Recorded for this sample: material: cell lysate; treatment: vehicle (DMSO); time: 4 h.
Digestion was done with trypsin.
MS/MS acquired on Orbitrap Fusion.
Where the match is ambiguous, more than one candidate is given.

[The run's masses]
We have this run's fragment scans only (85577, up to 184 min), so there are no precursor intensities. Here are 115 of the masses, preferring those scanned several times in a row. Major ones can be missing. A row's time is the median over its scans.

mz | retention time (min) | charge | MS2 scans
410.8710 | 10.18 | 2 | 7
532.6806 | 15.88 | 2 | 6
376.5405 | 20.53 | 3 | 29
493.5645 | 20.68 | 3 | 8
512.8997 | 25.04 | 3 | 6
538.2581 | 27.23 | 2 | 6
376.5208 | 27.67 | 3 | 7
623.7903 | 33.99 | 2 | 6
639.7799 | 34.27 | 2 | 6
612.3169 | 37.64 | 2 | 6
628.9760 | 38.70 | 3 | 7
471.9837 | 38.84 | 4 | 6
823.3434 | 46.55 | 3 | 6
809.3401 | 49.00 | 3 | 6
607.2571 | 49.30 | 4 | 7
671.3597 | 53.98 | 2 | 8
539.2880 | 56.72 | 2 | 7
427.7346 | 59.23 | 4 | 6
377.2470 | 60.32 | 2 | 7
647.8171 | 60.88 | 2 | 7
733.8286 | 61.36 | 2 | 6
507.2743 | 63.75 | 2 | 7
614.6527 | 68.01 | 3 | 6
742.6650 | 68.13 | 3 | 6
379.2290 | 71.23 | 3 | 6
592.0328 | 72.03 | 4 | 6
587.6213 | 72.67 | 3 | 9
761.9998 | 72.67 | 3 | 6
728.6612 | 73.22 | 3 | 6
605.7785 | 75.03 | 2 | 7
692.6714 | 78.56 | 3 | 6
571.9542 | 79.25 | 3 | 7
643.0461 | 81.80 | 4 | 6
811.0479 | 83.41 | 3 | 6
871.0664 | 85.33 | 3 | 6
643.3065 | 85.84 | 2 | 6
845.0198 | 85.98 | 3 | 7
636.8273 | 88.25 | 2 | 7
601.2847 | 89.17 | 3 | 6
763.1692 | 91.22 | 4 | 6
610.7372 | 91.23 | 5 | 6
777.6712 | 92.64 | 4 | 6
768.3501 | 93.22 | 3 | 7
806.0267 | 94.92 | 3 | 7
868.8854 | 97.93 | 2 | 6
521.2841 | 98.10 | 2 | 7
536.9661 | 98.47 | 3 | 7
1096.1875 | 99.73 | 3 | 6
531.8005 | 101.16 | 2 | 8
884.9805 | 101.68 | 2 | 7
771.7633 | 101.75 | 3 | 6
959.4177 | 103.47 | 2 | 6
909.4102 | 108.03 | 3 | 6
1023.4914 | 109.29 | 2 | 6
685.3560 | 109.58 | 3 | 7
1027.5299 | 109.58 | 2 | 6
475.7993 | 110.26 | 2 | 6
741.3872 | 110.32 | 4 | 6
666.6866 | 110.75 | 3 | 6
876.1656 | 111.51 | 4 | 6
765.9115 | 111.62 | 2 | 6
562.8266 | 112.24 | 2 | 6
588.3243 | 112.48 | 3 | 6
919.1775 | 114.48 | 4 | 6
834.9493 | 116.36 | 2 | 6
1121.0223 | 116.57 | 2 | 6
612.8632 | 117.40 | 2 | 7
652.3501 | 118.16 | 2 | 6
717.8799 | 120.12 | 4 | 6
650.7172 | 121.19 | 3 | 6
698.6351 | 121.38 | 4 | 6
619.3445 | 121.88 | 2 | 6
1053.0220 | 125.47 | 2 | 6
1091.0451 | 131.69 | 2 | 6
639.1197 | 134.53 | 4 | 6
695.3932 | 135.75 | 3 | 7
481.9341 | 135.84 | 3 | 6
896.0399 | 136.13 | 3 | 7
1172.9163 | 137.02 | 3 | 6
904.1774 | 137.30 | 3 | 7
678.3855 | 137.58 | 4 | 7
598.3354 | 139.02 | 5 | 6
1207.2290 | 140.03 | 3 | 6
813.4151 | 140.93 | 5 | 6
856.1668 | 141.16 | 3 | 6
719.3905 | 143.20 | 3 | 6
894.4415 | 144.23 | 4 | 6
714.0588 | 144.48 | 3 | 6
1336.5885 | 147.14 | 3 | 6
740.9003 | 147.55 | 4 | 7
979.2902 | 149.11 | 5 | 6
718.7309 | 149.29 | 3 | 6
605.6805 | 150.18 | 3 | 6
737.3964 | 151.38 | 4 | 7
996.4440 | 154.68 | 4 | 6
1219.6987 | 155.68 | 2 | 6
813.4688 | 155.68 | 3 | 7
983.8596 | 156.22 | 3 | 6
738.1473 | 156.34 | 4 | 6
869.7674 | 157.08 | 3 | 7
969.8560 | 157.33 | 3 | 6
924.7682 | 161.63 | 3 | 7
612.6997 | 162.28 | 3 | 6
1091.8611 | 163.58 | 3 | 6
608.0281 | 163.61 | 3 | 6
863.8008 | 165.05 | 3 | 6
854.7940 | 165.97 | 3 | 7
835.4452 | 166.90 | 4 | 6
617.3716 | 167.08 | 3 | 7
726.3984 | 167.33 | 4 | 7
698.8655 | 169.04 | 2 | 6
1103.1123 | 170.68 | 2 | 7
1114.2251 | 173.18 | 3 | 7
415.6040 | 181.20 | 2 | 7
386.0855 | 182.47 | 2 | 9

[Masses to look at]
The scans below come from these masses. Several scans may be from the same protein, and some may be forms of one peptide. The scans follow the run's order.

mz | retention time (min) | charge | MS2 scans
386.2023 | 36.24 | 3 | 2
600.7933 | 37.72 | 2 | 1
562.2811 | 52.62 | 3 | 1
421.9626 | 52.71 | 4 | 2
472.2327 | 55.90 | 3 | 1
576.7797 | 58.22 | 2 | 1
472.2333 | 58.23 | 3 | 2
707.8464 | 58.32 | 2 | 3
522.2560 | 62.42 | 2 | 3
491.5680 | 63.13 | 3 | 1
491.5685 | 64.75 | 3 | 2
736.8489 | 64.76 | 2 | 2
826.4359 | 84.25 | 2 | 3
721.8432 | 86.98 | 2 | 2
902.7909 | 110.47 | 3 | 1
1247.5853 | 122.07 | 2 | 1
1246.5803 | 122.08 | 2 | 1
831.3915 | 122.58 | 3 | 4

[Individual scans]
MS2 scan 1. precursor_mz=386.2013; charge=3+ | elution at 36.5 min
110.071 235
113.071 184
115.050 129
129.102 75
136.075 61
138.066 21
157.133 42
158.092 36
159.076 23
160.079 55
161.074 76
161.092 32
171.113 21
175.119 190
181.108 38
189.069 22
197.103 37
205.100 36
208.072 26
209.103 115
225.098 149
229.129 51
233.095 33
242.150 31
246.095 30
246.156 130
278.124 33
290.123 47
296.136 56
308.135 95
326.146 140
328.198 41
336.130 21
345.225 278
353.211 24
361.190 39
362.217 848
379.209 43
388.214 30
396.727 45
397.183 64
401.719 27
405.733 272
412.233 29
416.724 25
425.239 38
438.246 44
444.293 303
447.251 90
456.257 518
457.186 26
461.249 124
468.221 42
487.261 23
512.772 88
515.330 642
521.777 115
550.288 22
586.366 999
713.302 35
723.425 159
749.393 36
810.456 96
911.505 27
Fragment matches:
175.119: y1+
246.156: y2+
345.225: y3+
444.293: y4+
515.330: y5+
586.366: y6+
723.425: y7+
362.217: y7++
810.456: y8+
405.733: y8++
911.505: y9+
456.257: y9++
521.777: y10++
550.288: y11++
115.050: b2+
713.302: b8+
158.092: y1-NH3+
229.129: y2-NH3+
328.198: y3-NH3+
396.727: y8-H2O++
447.251: y9-H2O++
512.772: y10-H2O++
161.074: internal GM-CO
171.113: internal AV
181.108: internal HA-CO
189.069: internal GM
197.103: internal SH-CO
205.100: internal MT-CO
209.103: internal HA
225.098: internal SH
233.095: internal MT
242.150: internal AAV
278.124: internal SHA-H2O
296.136: internal SHA
308.135: internal TSH-H2O
326.146: internal TSH
379.209: internal HAAV
397.183: internal TSHA
457.186: internal MTSH
110.071: imm. H
Ranked matches:
1. GGMTSHAAVVAR (confidence 99%)

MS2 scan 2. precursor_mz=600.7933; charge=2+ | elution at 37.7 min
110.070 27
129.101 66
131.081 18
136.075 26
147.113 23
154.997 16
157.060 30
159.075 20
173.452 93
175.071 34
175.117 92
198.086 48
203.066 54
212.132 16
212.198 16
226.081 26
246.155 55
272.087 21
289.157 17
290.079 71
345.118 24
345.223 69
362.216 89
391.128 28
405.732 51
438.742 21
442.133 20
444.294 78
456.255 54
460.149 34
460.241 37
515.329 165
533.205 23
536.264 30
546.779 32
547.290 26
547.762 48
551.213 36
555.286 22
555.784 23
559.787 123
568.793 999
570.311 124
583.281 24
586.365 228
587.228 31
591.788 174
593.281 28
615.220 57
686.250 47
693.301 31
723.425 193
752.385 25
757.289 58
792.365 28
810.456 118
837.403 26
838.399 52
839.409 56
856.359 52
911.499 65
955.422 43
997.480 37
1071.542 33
Against scan 1, the neutral mass is about 43.99 Da heavier. Recurring here: that scan's y5+, y6+, y7+, y7++, y8+, y8++, y9+ and y9++. Moved by the same mass: that scan's b8+ to 757.289.
Fragment matches:
175.117: y1+
246.155: y2+
345.223: y3+
444.294: y4+
515.329: y5+
586.365: y6+
723.425: y7+
362.216: y7++
810.456: y8+
405.732: y8++
911.499: y9+
456.255: y9++
290.079: b3+
391.128: b4+
615.220: b6+
686.250: b7+
757.289: b8+
856.359: b9+
955.422: b10+
226.081: b3-CH4SO+
460.149: b5-H2O+
792.365: b9-CH4SO+
568.793: parent-CH4SO++
591.788: parent-H2O++
110.070: imm. H
Ranked matches:
1. (fo)-GGM(ox)TSHAAVVAR (confidence 85%)

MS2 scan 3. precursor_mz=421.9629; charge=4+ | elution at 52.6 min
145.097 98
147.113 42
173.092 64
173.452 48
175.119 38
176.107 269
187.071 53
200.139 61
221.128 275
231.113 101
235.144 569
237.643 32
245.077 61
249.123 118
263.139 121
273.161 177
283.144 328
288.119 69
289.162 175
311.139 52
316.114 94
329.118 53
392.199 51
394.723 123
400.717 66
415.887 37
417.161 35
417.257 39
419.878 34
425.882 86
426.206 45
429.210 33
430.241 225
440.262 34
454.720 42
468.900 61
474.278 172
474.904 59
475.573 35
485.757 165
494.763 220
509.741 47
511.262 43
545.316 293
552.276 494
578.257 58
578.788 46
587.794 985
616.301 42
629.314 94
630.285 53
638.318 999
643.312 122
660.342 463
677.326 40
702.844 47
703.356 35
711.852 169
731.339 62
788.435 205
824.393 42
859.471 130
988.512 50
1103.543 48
Fragment matches:
175.119: y1+
289.162: y3+
417.257: y4+
474.278: y5+
237.643: y5++
545.316: y6+
273.161: y6++
660.342: y7+
788.435: y8+
394.723: y8++
859.471: y9+
430.241: y9++
988.512: y10+
494.763: y10++
1103.543: y11+
552.276: y11++
587.794: y12++
392.199: y12+++
638.318: y13++
425.882: y13+++
711.852: y14++
474.904: y14+++
263.139: b2+
643.312: y7-NH3+
485.757: y10-H2O++
578.788: y12-H2O++
629.314: y13-H2O++
702.844: y14-H2O++
235.144: a2+
145.097: internal TA-CO
173.092: internal TA
187.071: internal AD
200.139: internal AK
221.128: internal FT-CO
231.113: internal FT-H2O
245.077: internal DE
249.123: internal FT
283.144: internal YF-CO
288.119: internal TAD
311.139: internal YF
316.114: internal ADE
417.161: internal TADE
Ranked matches:
1. VYFTADEAKDAGKGGR (confidence 99%)

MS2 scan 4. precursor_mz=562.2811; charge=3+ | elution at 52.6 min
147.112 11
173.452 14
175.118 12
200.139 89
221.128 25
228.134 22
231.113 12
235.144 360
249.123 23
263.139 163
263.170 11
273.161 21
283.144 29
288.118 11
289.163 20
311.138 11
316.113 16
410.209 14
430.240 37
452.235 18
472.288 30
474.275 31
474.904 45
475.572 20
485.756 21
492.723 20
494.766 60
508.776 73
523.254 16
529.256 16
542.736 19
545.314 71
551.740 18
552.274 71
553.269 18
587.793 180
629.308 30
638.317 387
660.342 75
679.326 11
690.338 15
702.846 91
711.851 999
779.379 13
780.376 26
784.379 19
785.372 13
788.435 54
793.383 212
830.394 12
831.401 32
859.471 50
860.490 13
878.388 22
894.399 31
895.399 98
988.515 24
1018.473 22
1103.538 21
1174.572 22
The same neutral mass as scan 3, in a different charge state and at about the same time. Recurring here: that scan's y10+, y10++, y11+, y11++, y12++, y13++, y14++ and y14+++.
Fragment matches:
175.118: y1+
289.163: y3+
474.275: y5+
545.314: y6+
273.161: y6++
660.342: y7+
788.435: y8+
859.471: y9+
430.240: y9++
988.515: y10+
494.766: y10++
1103.538: y11+
552.274: y11++
1174.572: y12+
587.793: y12++
638.317: y13++
711.851: y14++
474.904: y14+++
793.383: y15++
529.256: y15+++
263.139: b2+
410.209: b3+
485.756: y10-H2O++
629.308: y13-H2O++
702.846: y14-H2O++
784.379: y15-H2O++
235.144: a2+
200.139: internal AK
221.128: internal FT-CO
231.113: internal FT-H2O
249.123: internal FT
283.144: internal YF-CO
288.118: internal TAD
311.138: internal YF
316.113: internal ADE
Ranked matches:
1. VYFTADEAKDAGKGGR (confidence 99%)

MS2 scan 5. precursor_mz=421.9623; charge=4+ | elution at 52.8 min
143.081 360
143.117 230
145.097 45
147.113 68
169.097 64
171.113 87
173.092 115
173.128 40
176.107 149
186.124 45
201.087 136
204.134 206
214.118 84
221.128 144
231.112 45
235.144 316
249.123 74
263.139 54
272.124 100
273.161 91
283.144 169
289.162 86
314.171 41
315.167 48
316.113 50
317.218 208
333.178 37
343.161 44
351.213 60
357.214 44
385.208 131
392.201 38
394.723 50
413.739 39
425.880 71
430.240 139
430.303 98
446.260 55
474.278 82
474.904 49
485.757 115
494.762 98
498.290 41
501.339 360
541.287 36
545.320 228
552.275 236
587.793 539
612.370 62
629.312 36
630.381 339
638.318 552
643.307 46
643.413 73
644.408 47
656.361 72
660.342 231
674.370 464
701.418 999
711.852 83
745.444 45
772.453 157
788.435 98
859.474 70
Same neutral mass as scan 4, in a different charge state and at about the same time. Shared peaks include that scan's y9+, y9++, y10++, y11++, y12++, y13++, y14++ and y14+++.
Fragment matches:
289.162: y3+
474.278: y5+
545.320: y6+
273.161: y6++
660.342: y7+
788.435: y8+
394.723: y8++
859.474: y9+
430.240: y9++
494.762: y10++
552.275: y11++
587.793: y12++
392.201: y12+++
638.318: y13++
425.880: y13+++
711.852: y14++
474.904: y14+++
263.139: b2+
485.757: y10-H2O++
629.312: y13-H2O++
235.144: a2+
315.167: internal AKD
316.113: internal ADE
Ranked matches:
1. VYFTADEAKDAGKGGR (confidence 99%)
Likely also present: AAAEAIIGK (2+), giving b2+ 143.081, y1+ 147.113, y2+ 204.134, b3+ 214.118, y3+ 317.218, b4+ 343.161, y4+ 430.303, y5+ 501.339, y6+ 630.381, y7+ 701.418, y8+ 772.453

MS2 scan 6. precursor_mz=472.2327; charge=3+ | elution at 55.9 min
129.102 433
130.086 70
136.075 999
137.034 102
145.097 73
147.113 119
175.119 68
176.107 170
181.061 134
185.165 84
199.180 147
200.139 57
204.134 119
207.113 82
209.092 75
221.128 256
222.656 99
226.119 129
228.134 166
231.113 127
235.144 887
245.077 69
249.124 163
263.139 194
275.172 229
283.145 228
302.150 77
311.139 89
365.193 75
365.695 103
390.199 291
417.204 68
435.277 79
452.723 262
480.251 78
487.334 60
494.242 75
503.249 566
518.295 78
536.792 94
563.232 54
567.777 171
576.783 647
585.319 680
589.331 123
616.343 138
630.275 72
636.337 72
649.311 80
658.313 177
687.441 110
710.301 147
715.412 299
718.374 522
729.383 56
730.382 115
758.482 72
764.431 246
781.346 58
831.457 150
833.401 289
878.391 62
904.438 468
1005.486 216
Compared with scan 5, this peptide measures about 270.14 Da lighter. The peaks in common include scan 5's b2+. Moved by the same mass: scan 5's y5+ to 204.134 (y2+ here), y6+ to 275.172 (y3+ here), y7+ to 390.199 (y4+ here), y8+ to 518.295 (y5+ here), y9+ to 589.331 (y6+ here).
Fragment matches:
147.113: y1+
204.134: y2+
275.172: y3+
390.199: y4+
518.295: y5+
589.331: y6+
718.374: y7+
833.401: y8+
417.204: y8++
904.438: y9+
452.723: y9++
1005.486: y10+
503.249: y10++
576.783: y11++
658.313: y12++
263.139: b2+
129.102: y1-H2O+
130.086: y1-NH3+
494.242: y10-H2O++
567.777: y11-H2O++
649.311: y12-H2O++
235.144: a2+
200.139: internal AK
221.128: internal FT-CO
231.113: internal FT-H2O
245.077: internal DE
249.124: internal FT
283.145: internal YF-CO
311.139: internal YF
136.075: imm. Y
Ranked matches:
1. VYFTADEAKDAGK (confidence 99%)

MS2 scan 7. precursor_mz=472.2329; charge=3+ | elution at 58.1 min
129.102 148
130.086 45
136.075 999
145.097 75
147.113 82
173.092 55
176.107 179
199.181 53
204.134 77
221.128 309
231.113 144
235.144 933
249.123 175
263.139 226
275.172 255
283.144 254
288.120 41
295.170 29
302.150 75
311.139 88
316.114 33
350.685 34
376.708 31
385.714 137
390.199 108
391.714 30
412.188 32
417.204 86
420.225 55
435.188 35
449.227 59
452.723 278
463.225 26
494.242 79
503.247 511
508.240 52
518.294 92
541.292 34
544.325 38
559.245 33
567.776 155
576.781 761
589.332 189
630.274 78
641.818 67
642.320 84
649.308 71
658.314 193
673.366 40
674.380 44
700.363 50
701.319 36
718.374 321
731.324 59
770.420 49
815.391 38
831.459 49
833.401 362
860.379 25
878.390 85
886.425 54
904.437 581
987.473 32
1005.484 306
The same precursor as scan 6, but 2 min later. The peaks in common include that scan's y8+, y8++, y9+, y9++, y10+, y10++, y11++ and y12++.
Fragment matches:
147.113: y1+
204.134: y2+
275.172: y3+
390.199: y4+
518.294: y5+
589.332: y6+
295.170: y6++
718.374: y7+
833.401: y8+
417.204: y8++
904.437: y9+
452.723: y9++
1005.484: y10+
503.247: y10++
576.781: y11++
658.314: y12++
263.139: b2+
129.102: y1-H2O+
130.086: y1-NH3+
700.363: y7-H2O+
350.685: y7-H2O++
815.391: y8-H2O+
886.425: y9-H2O+
987.473: y10-H2O+
494.242: y10-H2O++
567.776: y11-H2O++
649.308: y12-H2O++
235.144: a2+
145.097: internal TA-CO
173.092: internal TA
221.128: internal FT-CO
231.113: internal FT-H2O
249.123: internal FT
283.144: internal YF-CO
288.120: internal TAD
311.139: internal YF
316.114: internal ADE
412.188: internal YFT
435.188: internal FTAD
136.075: imm. Y
Ranked matches:
1. VYFTADEAKDAGK (confidence 99%)

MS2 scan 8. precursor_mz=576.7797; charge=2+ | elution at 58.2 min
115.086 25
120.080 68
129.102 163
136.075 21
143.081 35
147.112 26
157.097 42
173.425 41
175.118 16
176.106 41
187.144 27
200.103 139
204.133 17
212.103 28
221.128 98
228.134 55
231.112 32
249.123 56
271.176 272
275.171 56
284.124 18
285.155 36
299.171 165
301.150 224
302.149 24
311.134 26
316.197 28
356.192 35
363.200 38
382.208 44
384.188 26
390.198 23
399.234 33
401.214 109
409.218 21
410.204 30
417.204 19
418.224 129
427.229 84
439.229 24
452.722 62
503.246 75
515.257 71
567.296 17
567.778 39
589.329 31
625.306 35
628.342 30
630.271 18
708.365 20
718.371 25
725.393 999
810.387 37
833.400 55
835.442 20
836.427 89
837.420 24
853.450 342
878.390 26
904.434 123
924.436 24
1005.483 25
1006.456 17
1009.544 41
Relative to scan 6, the neutral mass is about 262.13 Da lighter. Recurring here: scan 6's y6+, y7+, y8+, y8++, y9+, y9++, y10+ and y10++.
Fragment matches:
147.112: y1+
204.133: y2+
275.171: y3+
390.198: y4+
589.329: y6+
718.371: y7+
833.400: y8+
417.204: y8++
904.434: y9+
452.722: y9++
1005.483: y10+
503.246: y10++
249.123: b2+
878.390: b8+
1006.456: b10+
129.102: y1-H2O+
231.112: b2-H2O+
302.149: b3-H2O+
221.128: a2+
567.778: parent-H2O++
120.080: imm. F
Ranked matches:
1. FTADEAKDAGK (confidence 99%)

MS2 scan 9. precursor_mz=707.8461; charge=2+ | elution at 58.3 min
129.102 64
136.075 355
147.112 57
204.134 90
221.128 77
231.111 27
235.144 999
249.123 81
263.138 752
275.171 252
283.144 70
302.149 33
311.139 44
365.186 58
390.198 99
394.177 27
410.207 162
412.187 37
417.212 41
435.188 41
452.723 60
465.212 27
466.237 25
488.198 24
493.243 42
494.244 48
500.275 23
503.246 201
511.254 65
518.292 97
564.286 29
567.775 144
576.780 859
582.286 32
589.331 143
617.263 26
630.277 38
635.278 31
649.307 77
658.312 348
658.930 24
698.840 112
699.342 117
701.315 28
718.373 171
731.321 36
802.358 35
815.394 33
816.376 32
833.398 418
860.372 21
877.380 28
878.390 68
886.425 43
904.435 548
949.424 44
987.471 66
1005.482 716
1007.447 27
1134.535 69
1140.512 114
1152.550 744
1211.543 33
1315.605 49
The same neutral mass as scan 7, in a different charge state and at about the same time. The peaks in common include that scan's y7+, y8+, y9+, y9++, y10+, y10++, y11++ and y12++.
Fragment matches:
147.112: y1+
204.134: y2+
275.171: y3+
390.198: y4+
518.292: y5+
589.331: y6+
718.373: y7+
833.398: y8+
904.435: y9+
452.723: y9++
1005.482: y10+
503.246: y10++
1152.550: y11+
576.780: y11++
1315.605: y12+
658.312: y12++
263.138: b2+
410.207: b3+
511.254: b4+
582.286: b5+
1140.512: b10+
1211.543: b11+
129.102: y1-H2O+
815.394: y8-H2O+
816.376: y8-NH3+
886.425: y9-H2O+
987.471: y10-H2O+
494.244: y10-H2O++
1134.535: y11-H2O+
567.775: y11-H2O++
649.307: y12-H2O++
493.243: b4-H2O+
564.286: b5-H2O+
235.144: a2+
698.840: parent-H2O++
221.128: internal FT-CO
231.111: internal FT-H2O
249.123: internal FT
283.144: internal YF-CO
311.139: internal YF
394.177: internal YFT-H2O
412.187: internal YFT
435.188: internal FTAD
136.075: imm. Y
699.342: parent-H2O++ 13C
Ranked matches:
1. VYFTADEAKDAGK (confidence 99%)

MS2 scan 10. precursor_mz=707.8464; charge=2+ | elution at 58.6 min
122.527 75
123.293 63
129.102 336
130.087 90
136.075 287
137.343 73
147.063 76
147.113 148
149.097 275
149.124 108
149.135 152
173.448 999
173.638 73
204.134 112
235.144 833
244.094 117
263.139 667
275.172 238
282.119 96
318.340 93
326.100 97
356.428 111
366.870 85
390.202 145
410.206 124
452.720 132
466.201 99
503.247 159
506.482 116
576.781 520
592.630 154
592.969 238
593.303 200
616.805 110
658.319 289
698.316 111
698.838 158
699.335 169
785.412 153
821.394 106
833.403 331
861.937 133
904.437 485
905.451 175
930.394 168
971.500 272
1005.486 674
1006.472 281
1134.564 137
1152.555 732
The same precursor as scan 9 and at about the same time. Recurring here: scan 9's y8+, y9+, y9++, y10+, y10++, y11+, y11++ and y12++.
Fragment matches:
147.113: y1+
204.134: y2+
275.172: y3+
390.202: y4+
833.403: y8+
904.437: y9+
452.720: y9++
1005.486: y10+
503.247: y10++
1152.555: y11+
576.781: y11++
658.319: y12++
263.139: b2+
410.206: b3+
129.102: y1-H2O+
130.087: y1-NH3+
235.144: a2+
698.838: parent-H2O++
699.335: parent-NH3++
244.094: internal DAG
136.075: imm. Y
Ranked matches:
1. VYFTADEAKDAGK (confidence 99%)

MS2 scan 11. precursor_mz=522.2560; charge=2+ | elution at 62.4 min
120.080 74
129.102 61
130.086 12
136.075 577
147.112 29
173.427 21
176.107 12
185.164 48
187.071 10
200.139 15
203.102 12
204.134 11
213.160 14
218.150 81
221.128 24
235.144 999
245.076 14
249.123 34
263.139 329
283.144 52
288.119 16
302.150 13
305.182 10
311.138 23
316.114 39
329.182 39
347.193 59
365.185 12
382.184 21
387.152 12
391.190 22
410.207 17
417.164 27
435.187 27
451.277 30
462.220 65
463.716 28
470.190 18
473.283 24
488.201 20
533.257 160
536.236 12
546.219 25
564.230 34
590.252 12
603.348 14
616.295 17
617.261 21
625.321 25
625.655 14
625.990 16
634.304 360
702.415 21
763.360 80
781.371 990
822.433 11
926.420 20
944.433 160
Relative to scan 6, the neutral mass is about 371.18 Da lighter. The peaks in common include scan 6's b2+ and y1+. Moved by the same mass: that scan's y6+ to 218.150 (y2+ here), y7+ to 347.193 (y3+ here), y8+ to 462.220 (y4+ here), y9+ to 533.257 (y5+ here), y10+ to 634.304 (y6+ here).
Fragment matches:
147.112: y1+
218.150: y2+
347.193: y3+
462.220: y4+
533.257: y5+
634.304: y6+
781.371: y7+
391.190: y7++
944.433: y8+
263.139: b2+
410.207: b3+
129.102: y1-H2O+
130.086: y1-NH3+
200.139: y2-H2O+
329.182: y3-H2O+
616.295: y6-H2O+
763.360: y7-H2O+
382.184: y7-H2O++
926.420: y8-H2O+
463.716: y8-H2O++
235.144: a2+
187.071: internal AD
221.128: internal FT-CO
245.076: internal DE
249.123: internal FT
283.144: internal YF-CO
288.119: internal TAD
311.138: internal YF
316.114: internal ADE
387.152: internal ADEA
417.164: internal TADE
435.187: internal FTAD
120.080: imm. F
136.075: imm. Y
Ranked matches:
1. VYFTADEAK (confidence 99%)

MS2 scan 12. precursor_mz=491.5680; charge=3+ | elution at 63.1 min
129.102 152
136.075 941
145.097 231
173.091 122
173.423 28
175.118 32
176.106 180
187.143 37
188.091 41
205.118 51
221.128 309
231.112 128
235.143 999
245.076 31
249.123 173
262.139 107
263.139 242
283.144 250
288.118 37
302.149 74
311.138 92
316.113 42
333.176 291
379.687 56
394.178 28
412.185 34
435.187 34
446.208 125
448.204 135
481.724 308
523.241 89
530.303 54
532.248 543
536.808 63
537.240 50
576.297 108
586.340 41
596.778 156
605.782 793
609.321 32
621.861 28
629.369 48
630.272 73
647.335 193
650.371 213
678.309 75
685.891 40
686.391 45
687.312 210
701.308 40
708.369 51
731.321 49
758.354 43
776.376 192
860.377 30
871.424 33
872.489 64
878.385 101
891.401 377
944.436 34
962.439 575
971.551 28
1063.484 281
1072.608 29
Fragment matches: none made
Ranked matches: no peptide assigned

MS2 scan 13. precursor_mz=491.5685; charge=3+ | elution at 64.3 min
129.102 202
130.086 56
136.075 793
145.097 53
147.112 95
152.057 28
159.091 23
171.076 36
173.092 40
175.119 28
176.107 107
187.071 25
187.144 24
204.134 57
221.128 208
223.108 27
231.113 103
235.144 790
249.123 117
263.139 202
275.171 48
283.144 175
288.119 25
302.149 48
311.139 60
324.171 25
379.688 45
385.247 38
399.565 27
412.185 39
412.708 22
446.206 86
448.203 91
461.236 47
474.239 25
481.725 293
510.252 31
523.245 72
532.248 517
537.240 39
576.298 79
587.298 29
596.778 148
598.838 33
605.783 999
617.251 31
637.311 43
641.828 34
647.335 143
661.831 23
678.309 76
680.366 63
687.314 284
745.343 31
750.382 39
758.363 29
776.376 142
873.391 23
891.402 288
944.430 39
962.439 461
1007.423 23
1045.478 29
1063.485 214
Fragment matches:
147.112: y1+
204.134: y2+
275.171: y3+
576.298: y5+
647.335: y6+
324.171: y6++
776.376: y7+
891.402: y8+
446.206: y8++
962.439: y9+
481.725: y9++
1063.485: y10+
532.248: y10++
605.783: y11++
687.314: y12++
263.139: b2+
129.102: y1-H2O+
130.086: y1-NH3+
758.363: y7-H2O+
379.688: y7-H2O++
873.391: y8-H2O+
944.430: y9-H2O+
1045.478: y10-H2O+
523.245: y10-H2O++
596.778: y11-H2O++
678.309: y12-H2O++
235.144: a2+
145.097: internal TA-CO
173.092: internal TA
187.071: internal AD
221.128: internal FT-CO
231.113: internal FT-H2O
249.123: internal FT
283.144: internal YF-CO
288.119: internal TAD
311.139: internal YF
412.185: internal YFT
136.075: imm. Y
Ranked matches:
1. VYFTADEAK(cm)DAGK (confidence 40%)

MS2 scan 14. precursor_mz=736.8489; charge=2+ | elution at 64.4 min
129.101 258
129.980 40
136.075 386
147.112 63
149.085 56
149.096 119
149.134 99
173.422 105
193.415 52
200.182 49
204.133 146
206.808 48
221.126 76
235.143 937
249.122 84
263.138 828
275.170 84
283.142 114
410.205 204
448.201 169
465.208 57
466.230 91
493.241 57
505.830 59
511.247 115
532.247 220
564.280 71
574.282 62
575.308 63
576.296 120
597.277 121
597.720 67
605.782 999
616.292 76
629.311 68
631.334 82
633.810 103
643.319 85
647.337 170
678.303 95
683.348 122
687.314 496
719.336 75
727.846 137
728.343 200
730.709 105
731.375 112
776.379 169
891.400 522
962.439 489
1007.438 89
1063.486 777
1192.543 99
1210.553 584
Fragment matches:
147.112: y1+
204.133: y2+
275.170: y3+
576.296: y5+
647.337: y6+
776.379: y7+
891.400: y8+
962.439: y9+
1063.486: y10+
532.247: y10++
1210.553: y11+
605.782: y11++
687.314: y12++
263.138: b2+
410.205: b3+
511.247: b4+
129.101: y1-H2O+
1192.543: y11-H2O+
678.303: y12-H2O++
493.241: b4-H2O+
564.280: b5-H2O+
235.143: a2+
727.846: parent-H2O++
221.126: internal FT-CO
249.122: internal FT
136.075: imm. Y
728.343: parent-H2O++ 13C
Ranked matches:
1. VYFTADEAK(cm)DAGK (confidence 45%)

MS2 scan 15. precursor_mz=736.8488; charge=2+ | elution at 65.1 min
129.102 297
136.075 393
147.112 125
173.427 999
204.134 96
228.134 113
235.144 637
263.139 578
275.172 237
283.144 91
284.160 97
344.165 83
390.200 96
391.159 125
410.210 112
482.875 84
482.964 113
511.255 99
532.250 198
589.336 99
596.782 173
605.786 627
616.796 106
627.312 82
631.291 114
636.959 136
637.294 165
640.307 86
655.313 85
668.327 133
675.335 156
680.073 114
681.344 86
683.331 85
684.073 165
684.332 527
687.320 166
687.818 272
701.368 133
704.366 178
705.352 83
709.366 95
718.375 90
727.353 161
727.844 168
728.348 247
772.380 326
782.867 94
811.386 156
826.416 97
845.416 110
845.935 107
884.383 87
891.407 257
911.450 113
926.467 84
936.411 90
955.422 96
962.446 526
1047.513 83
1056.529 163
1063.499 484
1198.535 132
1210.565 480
Fragment matches: none made
Ranked matches: no confident match

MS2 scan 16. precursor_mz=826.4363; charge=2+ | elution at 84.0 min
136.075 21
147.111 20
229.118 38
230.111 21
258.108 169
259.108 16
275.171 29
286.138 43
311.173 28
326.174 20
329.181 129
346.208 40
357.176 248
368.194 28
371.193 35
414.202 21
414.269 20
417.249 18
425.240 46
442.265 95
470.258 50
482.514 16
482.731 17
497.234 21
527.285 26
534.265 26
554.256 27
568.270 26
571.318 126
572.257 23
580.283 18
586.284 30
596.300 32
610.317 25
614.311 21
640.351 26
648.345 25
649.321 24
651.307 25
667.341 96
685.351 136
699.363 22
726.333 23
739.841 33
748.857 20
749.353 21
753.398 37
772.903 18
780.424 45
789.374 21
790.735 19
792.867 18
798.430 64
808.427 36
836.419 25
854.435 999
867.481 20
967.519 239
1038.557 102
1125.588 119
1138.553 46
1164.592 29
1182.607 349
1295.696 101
Fragment matches:
147.111: y1+
275.171: y3+
346.208: y4+
417.249: y5+
571.318: y7+
854.435: y10+
967.519: y11+
1038.557: y12+
1125.588: y13+
1182.607: y14+
1295.696: y15+
648.345: y15++
258.108: b3+
357.176: b4+
470.258: b5+
527.285: b6+
614.311: b7+
685.351: b8+
798.430: b9+
329.181: y4-NH3+
836.419: y10-H2O+
1164.592: y14-H2O+
753.398: y17-H2O++
596.300: b7-H2O+
667.341: b8-H2O+
780.424: b9-H2O+
230.111: a3+
442.265: a5+
229.118: internal EV
286.138: internal GEV
368.194: internal PGAAA
Ranked matches:
1. AGEVIGSALPAS(fo)PGAAAGK (confidence 85%)

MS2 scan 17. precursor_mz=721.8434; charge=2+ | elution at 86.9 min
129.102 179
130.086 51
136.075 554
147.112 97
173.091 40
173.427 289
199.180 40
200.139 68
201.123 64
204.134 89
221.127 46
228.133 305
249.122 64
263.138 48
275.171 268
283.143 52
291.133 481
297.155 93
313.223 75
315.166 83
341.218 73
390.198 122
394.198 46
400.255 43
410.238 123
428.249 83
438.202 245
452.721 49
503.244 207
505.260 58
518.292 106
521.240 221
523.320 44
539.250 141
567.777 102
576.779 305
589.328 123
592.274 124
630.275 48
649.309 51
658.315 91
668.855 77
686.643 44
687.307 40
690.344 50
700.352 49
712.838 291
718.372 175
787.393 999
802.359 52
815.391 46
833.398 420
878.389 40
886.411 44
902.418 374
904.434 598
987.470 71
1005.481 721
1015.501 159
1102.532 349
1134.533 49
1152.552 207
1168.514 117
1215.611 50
Against scan 10, this peptide measures about 27.99 Da heavier. Shared peaks include that scan's y8+, y9+, y9++, y10+, y10++, y11+, y11++ and y12++. Shifted by that mass: scan 10's b2+ to 291.133, b3+ to 438.202.
Fragment matches:
147.112: y1+
204.134: y2+
275.171: y3+
390.198: y4+
518.292: y5+
589.328: y6+
718.372: y7+
833.398: y8+
904.434: y9+
452.721: y9++
1005.481: y10+
503.244: y10++
1152.552: y11+
576.779: y11++
658.315: y12++
291.133: b2+
438.202: b3+
539.250: b4+
1168.514: b10+
129.102: y1-H2O+
130.086: y1-NH3+
815.391: y8-H2O+
987.470: y10-H2O+
1134.533: y11-H2O+
567.777: y11-H2O++
649.309: y12-H2O++
521.240: b4-H2O+
592.274: b5-H2O+
263.138: a2+
712.838: parent-H2O++
173.091: internal TA
200.139: internal AK
221.127: internal FT-CO
249.122: internal FT
315.166: internal AKD
136.075: imm. Y
Ranked matches:
1. (fo)-VYFTADEAKDAGK (confidence 90%)

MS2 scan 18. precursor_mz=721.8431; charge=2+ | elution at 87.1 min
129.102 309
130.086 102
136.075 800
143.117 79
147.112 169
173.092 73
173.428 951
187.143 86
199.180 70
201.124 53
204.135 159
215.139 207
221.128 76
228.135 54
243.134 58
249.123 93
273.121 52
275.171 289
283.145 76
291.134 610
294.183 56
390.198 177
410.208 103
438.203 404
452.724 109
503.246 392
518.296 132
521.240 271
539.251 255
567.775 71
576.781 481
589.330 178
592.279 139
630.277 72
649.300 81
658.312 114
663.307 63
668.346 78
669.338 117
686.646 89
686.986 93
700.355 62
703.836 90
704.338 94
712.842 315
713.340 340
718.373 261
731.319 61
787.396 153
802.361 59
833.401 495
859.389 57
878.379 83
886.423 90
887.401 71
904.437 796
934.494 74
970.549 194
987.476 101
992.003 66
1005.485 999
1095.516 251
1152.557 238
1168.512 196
Same precursor as scan 17 and at about the same time. Recurring here: that scan's y8+, y9+, y9++, y10+, y10++, y11+, y11++ and y12++.
Fragment matches:
147.112: y1+
204.135: y2+
275.171: y3+
390.198: y4+
518.296: y5+
589.330: y6+
718.373: y7+
833.401: y8+
904.437: y9+
452.724: y9++
1005.485: y10+
503.246: y10++
1152.557: y11+
576.781: y11++
658.312: y12++
291.134: b2+
438.203: b3+
539.251: b4+
1168.512: b10+
129.102: y1-H2O+
130.086: y1-NH3+
886.423: y9-H2O+
987.476: y10-H2O+
567.775: y11-H2O++
649.300: y12-H2O++
273.121: b2-H2O+
521.240: b4-H2O+
592.279: b5-H2O+
410.208: a3+
712.842: parent-H2O++
173.092: internal TA
221.128: internal FT-CO
249.123: internal FT
136.075: imm. Y
713.340: parent-H2O++ 13C
Ranked matches:
1. (fo)-VYFTADEAKDAGK (confidence 90%)

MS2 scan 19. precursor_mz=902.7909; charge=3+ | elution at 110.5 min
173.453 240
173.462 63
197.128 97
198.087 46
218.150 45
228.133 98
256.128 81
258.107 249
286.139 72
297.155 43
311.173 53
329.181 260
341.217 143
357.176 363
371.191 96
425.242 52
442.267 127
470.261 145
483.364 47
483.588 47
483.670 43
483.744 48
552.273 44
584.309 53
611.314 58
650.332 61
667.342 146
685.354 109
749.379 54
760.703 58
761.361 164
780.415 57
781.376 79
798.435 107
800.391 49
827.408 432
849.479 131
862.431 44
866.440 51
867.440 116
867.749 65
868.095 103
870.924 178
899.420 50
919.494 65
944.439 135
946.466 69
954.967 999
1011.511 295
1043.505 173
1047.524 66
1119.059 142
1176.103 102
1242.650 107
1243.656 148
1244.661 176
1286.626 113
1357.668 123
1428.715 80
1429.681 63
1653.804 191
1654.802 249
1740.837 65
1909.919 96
Against scan 11, this peptide measures about 1662.85 Da heavier. Recurring here: scan 11's y2+, y7+ and y8+.
Fragment matches:
218.150: y2+
781.376: y7+
944.439: y8+
1043.505: y9+
1286.626: y11+
1357.668: y12+
1428.715: y13+
1653.804: y16+
827.408: y16++
1740.837: y17+
870.924: y17++
954.967: y19++
1011.511: y20++
1119.059: y23++
258.107: b3+
357.176: b4+
470.261: b5+
685.354: b8+
798.435: b9+
329.181: y3-H2O+
946.466: y19-NH3++
667.342: b8-H2O+
780.415: b9-H2O+
442.267: a5+
256.128: internal PAS
286.139: internal GEV
297.155: internal PGAA
1654.802: y16+ 13C
Ranked matches:
1. AGEVIGSALPASPGAAAGK(cm)VYFTADEAK (confidence 75%)

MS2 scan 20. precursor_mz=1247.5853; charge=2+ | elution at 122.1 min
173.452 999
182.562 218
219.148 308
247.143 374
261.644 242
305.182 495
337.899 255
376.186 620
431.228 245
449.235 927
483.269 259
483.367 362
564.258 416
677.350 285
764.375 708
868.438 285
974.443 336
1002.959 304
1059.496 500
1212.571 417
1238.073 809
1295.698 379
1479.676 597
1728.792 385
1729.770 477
Fragment matches:
305.182: y3+
449.235: y5+
564.258: y6+
677.350: y7+
764.375: y8+
1212.571: y12+
247.143: b2+
376.186: b3+
1728.792: b15+
431.228: y5-H2O+
219.148: a2+
1238.073: parent-NH3++
Ranked matches:
1. VFELGGYTFHEGDYISLDGSTGK with an M+2 precursor (confidence 90%)

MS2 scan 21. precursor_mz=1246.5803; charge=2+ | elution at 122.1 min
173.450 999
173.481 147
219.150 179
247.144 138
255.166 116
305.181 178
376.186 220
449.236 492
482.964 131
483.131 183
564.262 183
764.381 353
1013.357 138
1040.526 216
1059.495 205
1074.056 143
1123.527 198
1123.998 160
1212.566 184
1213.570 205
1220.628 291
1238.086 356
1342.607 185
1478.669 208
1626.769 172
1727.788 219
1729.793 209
Fragment matches:
305.181: y3+
449.236: y5+
564.262: y6+
764.381: y8+
1040.526: y10+
1212.566: y12+
1478.669: y14+
1123.527: y21++
247.144: b2+
376.186: b3+
219.150: a2+
1238.086: parent-NH3++
1213.570: y12+ 13C
Ranked matches:
1. VFELGGYTFHEGDYISLDGSTGK (confidence 90%)

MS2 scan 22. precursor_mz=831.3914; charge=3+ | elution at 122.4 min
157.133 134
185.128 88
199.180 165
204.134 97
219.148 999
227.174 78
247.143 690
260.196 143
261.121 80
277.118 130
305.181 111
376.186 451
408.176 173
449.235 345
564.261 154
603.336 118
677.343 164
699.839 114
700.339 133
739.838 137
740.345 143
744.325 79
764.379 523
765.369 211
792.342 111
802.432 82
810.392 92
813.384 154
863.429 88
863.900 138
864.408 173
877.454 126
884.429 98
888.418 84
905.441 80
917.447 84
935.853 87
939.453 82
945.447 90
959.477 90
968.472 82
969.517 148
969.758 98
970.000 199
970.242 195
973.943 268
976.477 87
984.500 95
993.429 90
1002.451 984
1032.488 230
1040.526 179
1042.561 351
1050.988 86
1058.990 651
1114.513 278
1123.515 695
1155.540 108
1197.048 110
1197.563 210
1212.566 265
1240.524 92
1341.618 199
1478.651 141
Same neutral mass as scan 21, in a different charge state and at about the same time. Recurring here: that scan's y3+, y5+, y6+, y8+, y10+, y12+, y14+ and y21++.
Fragment matches:
204.134: y2+
305.181: y3+
449.235: y5+
564.261: y6+
677.343: y7+
764.379: y8+
877.454: y9+
1040.526: y10+
1155.540: y11+
1212.566: y12+
1341.618: y13+
1478.651: y14+
739.838: y14++
813.384: y15++
863.900: y16++
973.943: y18++
1002.451: y19++
1058.990: y20++
1123.515: y21++
1197.048: y22++
247.143: b2+
376.186: b3+
1050.988: b19++
993.429: y19-H2O++
1114.513: y21-H2O++
219.148: a2+
277.118: internal FE
740.345: y14++ 13C
864.408: y16++ 13C
Ranked matches:
1. VFELGGYTFHEGDYISLDGSTGK (confidence 99%)

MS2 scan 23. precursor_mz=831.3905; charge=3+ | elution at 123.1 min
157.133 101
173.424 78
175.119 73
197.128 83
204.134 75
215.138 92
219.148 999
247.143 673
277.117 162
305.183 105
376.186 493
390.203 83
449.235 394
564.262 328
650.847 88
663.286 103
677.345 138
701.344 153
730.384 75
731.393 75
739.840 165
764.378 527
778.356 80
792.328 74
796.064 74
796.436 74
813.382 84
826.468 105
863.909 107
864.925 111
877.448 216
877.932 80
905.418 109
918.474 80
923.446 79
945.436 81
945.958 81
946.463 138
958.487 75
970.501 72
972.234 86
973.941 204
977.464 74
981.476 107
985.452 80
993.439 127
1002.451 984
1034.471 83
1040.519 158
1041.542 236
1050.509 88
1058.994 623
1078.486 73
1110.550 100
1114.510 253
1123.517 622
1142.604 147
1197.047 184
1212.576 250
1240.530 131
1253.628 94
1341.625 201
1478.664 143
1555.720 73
The same precursor as scan 22. The peaks in common include that scan's y14++, y15++, y16++, y18++, y19++, y20++, y21++ and y22++.
Fragment matches:
204.134: y2+
305.183: y3+
449.235: y5+
564.262: y6+
677.345: y7+
764.378: y8+
1040.519: y10+
1212.576: y12+
1341.625: y13+
1478.664: y14+
739.840: y14++
813.382: y15++
863.909: y16++
945.436: y17++
973.941: y18++
1002.451: y19++
1058.994: y20++
1123.517: y21++
1197.047: y22++
247.143: b2+
376.186: b3+
993.439: y19-H2O++
1114.510: y21-H2O++
219.148: a2+
277.117: internal FE
390.203: internal FEL
Ranked matches:
1. VFELGGYTFHEGDYISLDGSTGK (confidence 99%)

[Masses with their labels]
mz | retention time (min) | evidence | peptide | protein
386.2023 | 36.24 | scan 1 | GGMTSHAAVVAR | ppdK
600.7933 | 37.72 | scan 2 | (fo)-GGM(ox)TSHAAVVAR | ppdK
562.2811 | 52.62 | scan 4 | VYFTADEAKDAGKGGR | ppdK
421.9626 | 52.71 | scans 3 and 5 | VYFTADEAKDAGKGGR | ppdK
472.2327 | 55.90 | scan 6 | VYFTADEAKDAGK | ppdK
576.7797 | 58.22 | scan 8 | FTADEAKDAGK | ppdK
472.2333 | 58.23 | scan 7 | VYFTADEAKDAGK | ppdK
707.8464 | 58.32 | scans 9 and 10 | VYFTADEAKDAGK | ppdK
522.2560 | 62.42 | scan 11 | VYFTADEAK | ppdK
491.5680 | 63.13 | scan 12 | no label | -
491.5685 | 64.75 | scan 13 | VYFTADEAK(cm)DAGK (only a guess) | ppdK, if the peptide is right
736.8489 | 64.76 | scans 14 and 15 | VYFTADEAK(cm)DAGK (only a guess) | ppdK, if the peptide is right
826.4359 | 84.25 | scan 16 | AGEVIGSALPAS(fo)PGAAAGK | ppdK
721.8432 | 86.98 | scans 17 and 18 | (fo)-VYFTADEAKDAGK | ppdK
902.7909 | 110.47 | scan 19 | AGEVIGSALPASPGAAAGK(cm)VYFTADEAK (uncertain) | ppdK, if the peptide is right
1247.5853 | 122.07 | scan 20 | VFELGGYTFHEGDYISLDGSTGK with an M+2 precursor | ppdK
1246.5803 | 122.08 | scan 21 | VFELGGYTFHEGDYISLDGSTGK | ppdK
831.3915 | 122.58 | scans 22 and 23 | VFELGGYTFHEGDYISLDGSTGK | ppdK

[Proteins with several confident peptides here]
- Scans 1, 2, 3, 4, 5, 6, 7, 8, 9, 10, 11, 16, 17, 18, 20, 21, 22 and 23: 7 peptides of Pyruvate, phosphate dikinase (ppdK, A0A3E2VQK9, Enterocloster citroniae). These scans cover residues 388-422, 452-463 and 484-506 of its 876 residues. Scans 13, 14 and 19 may belong here too.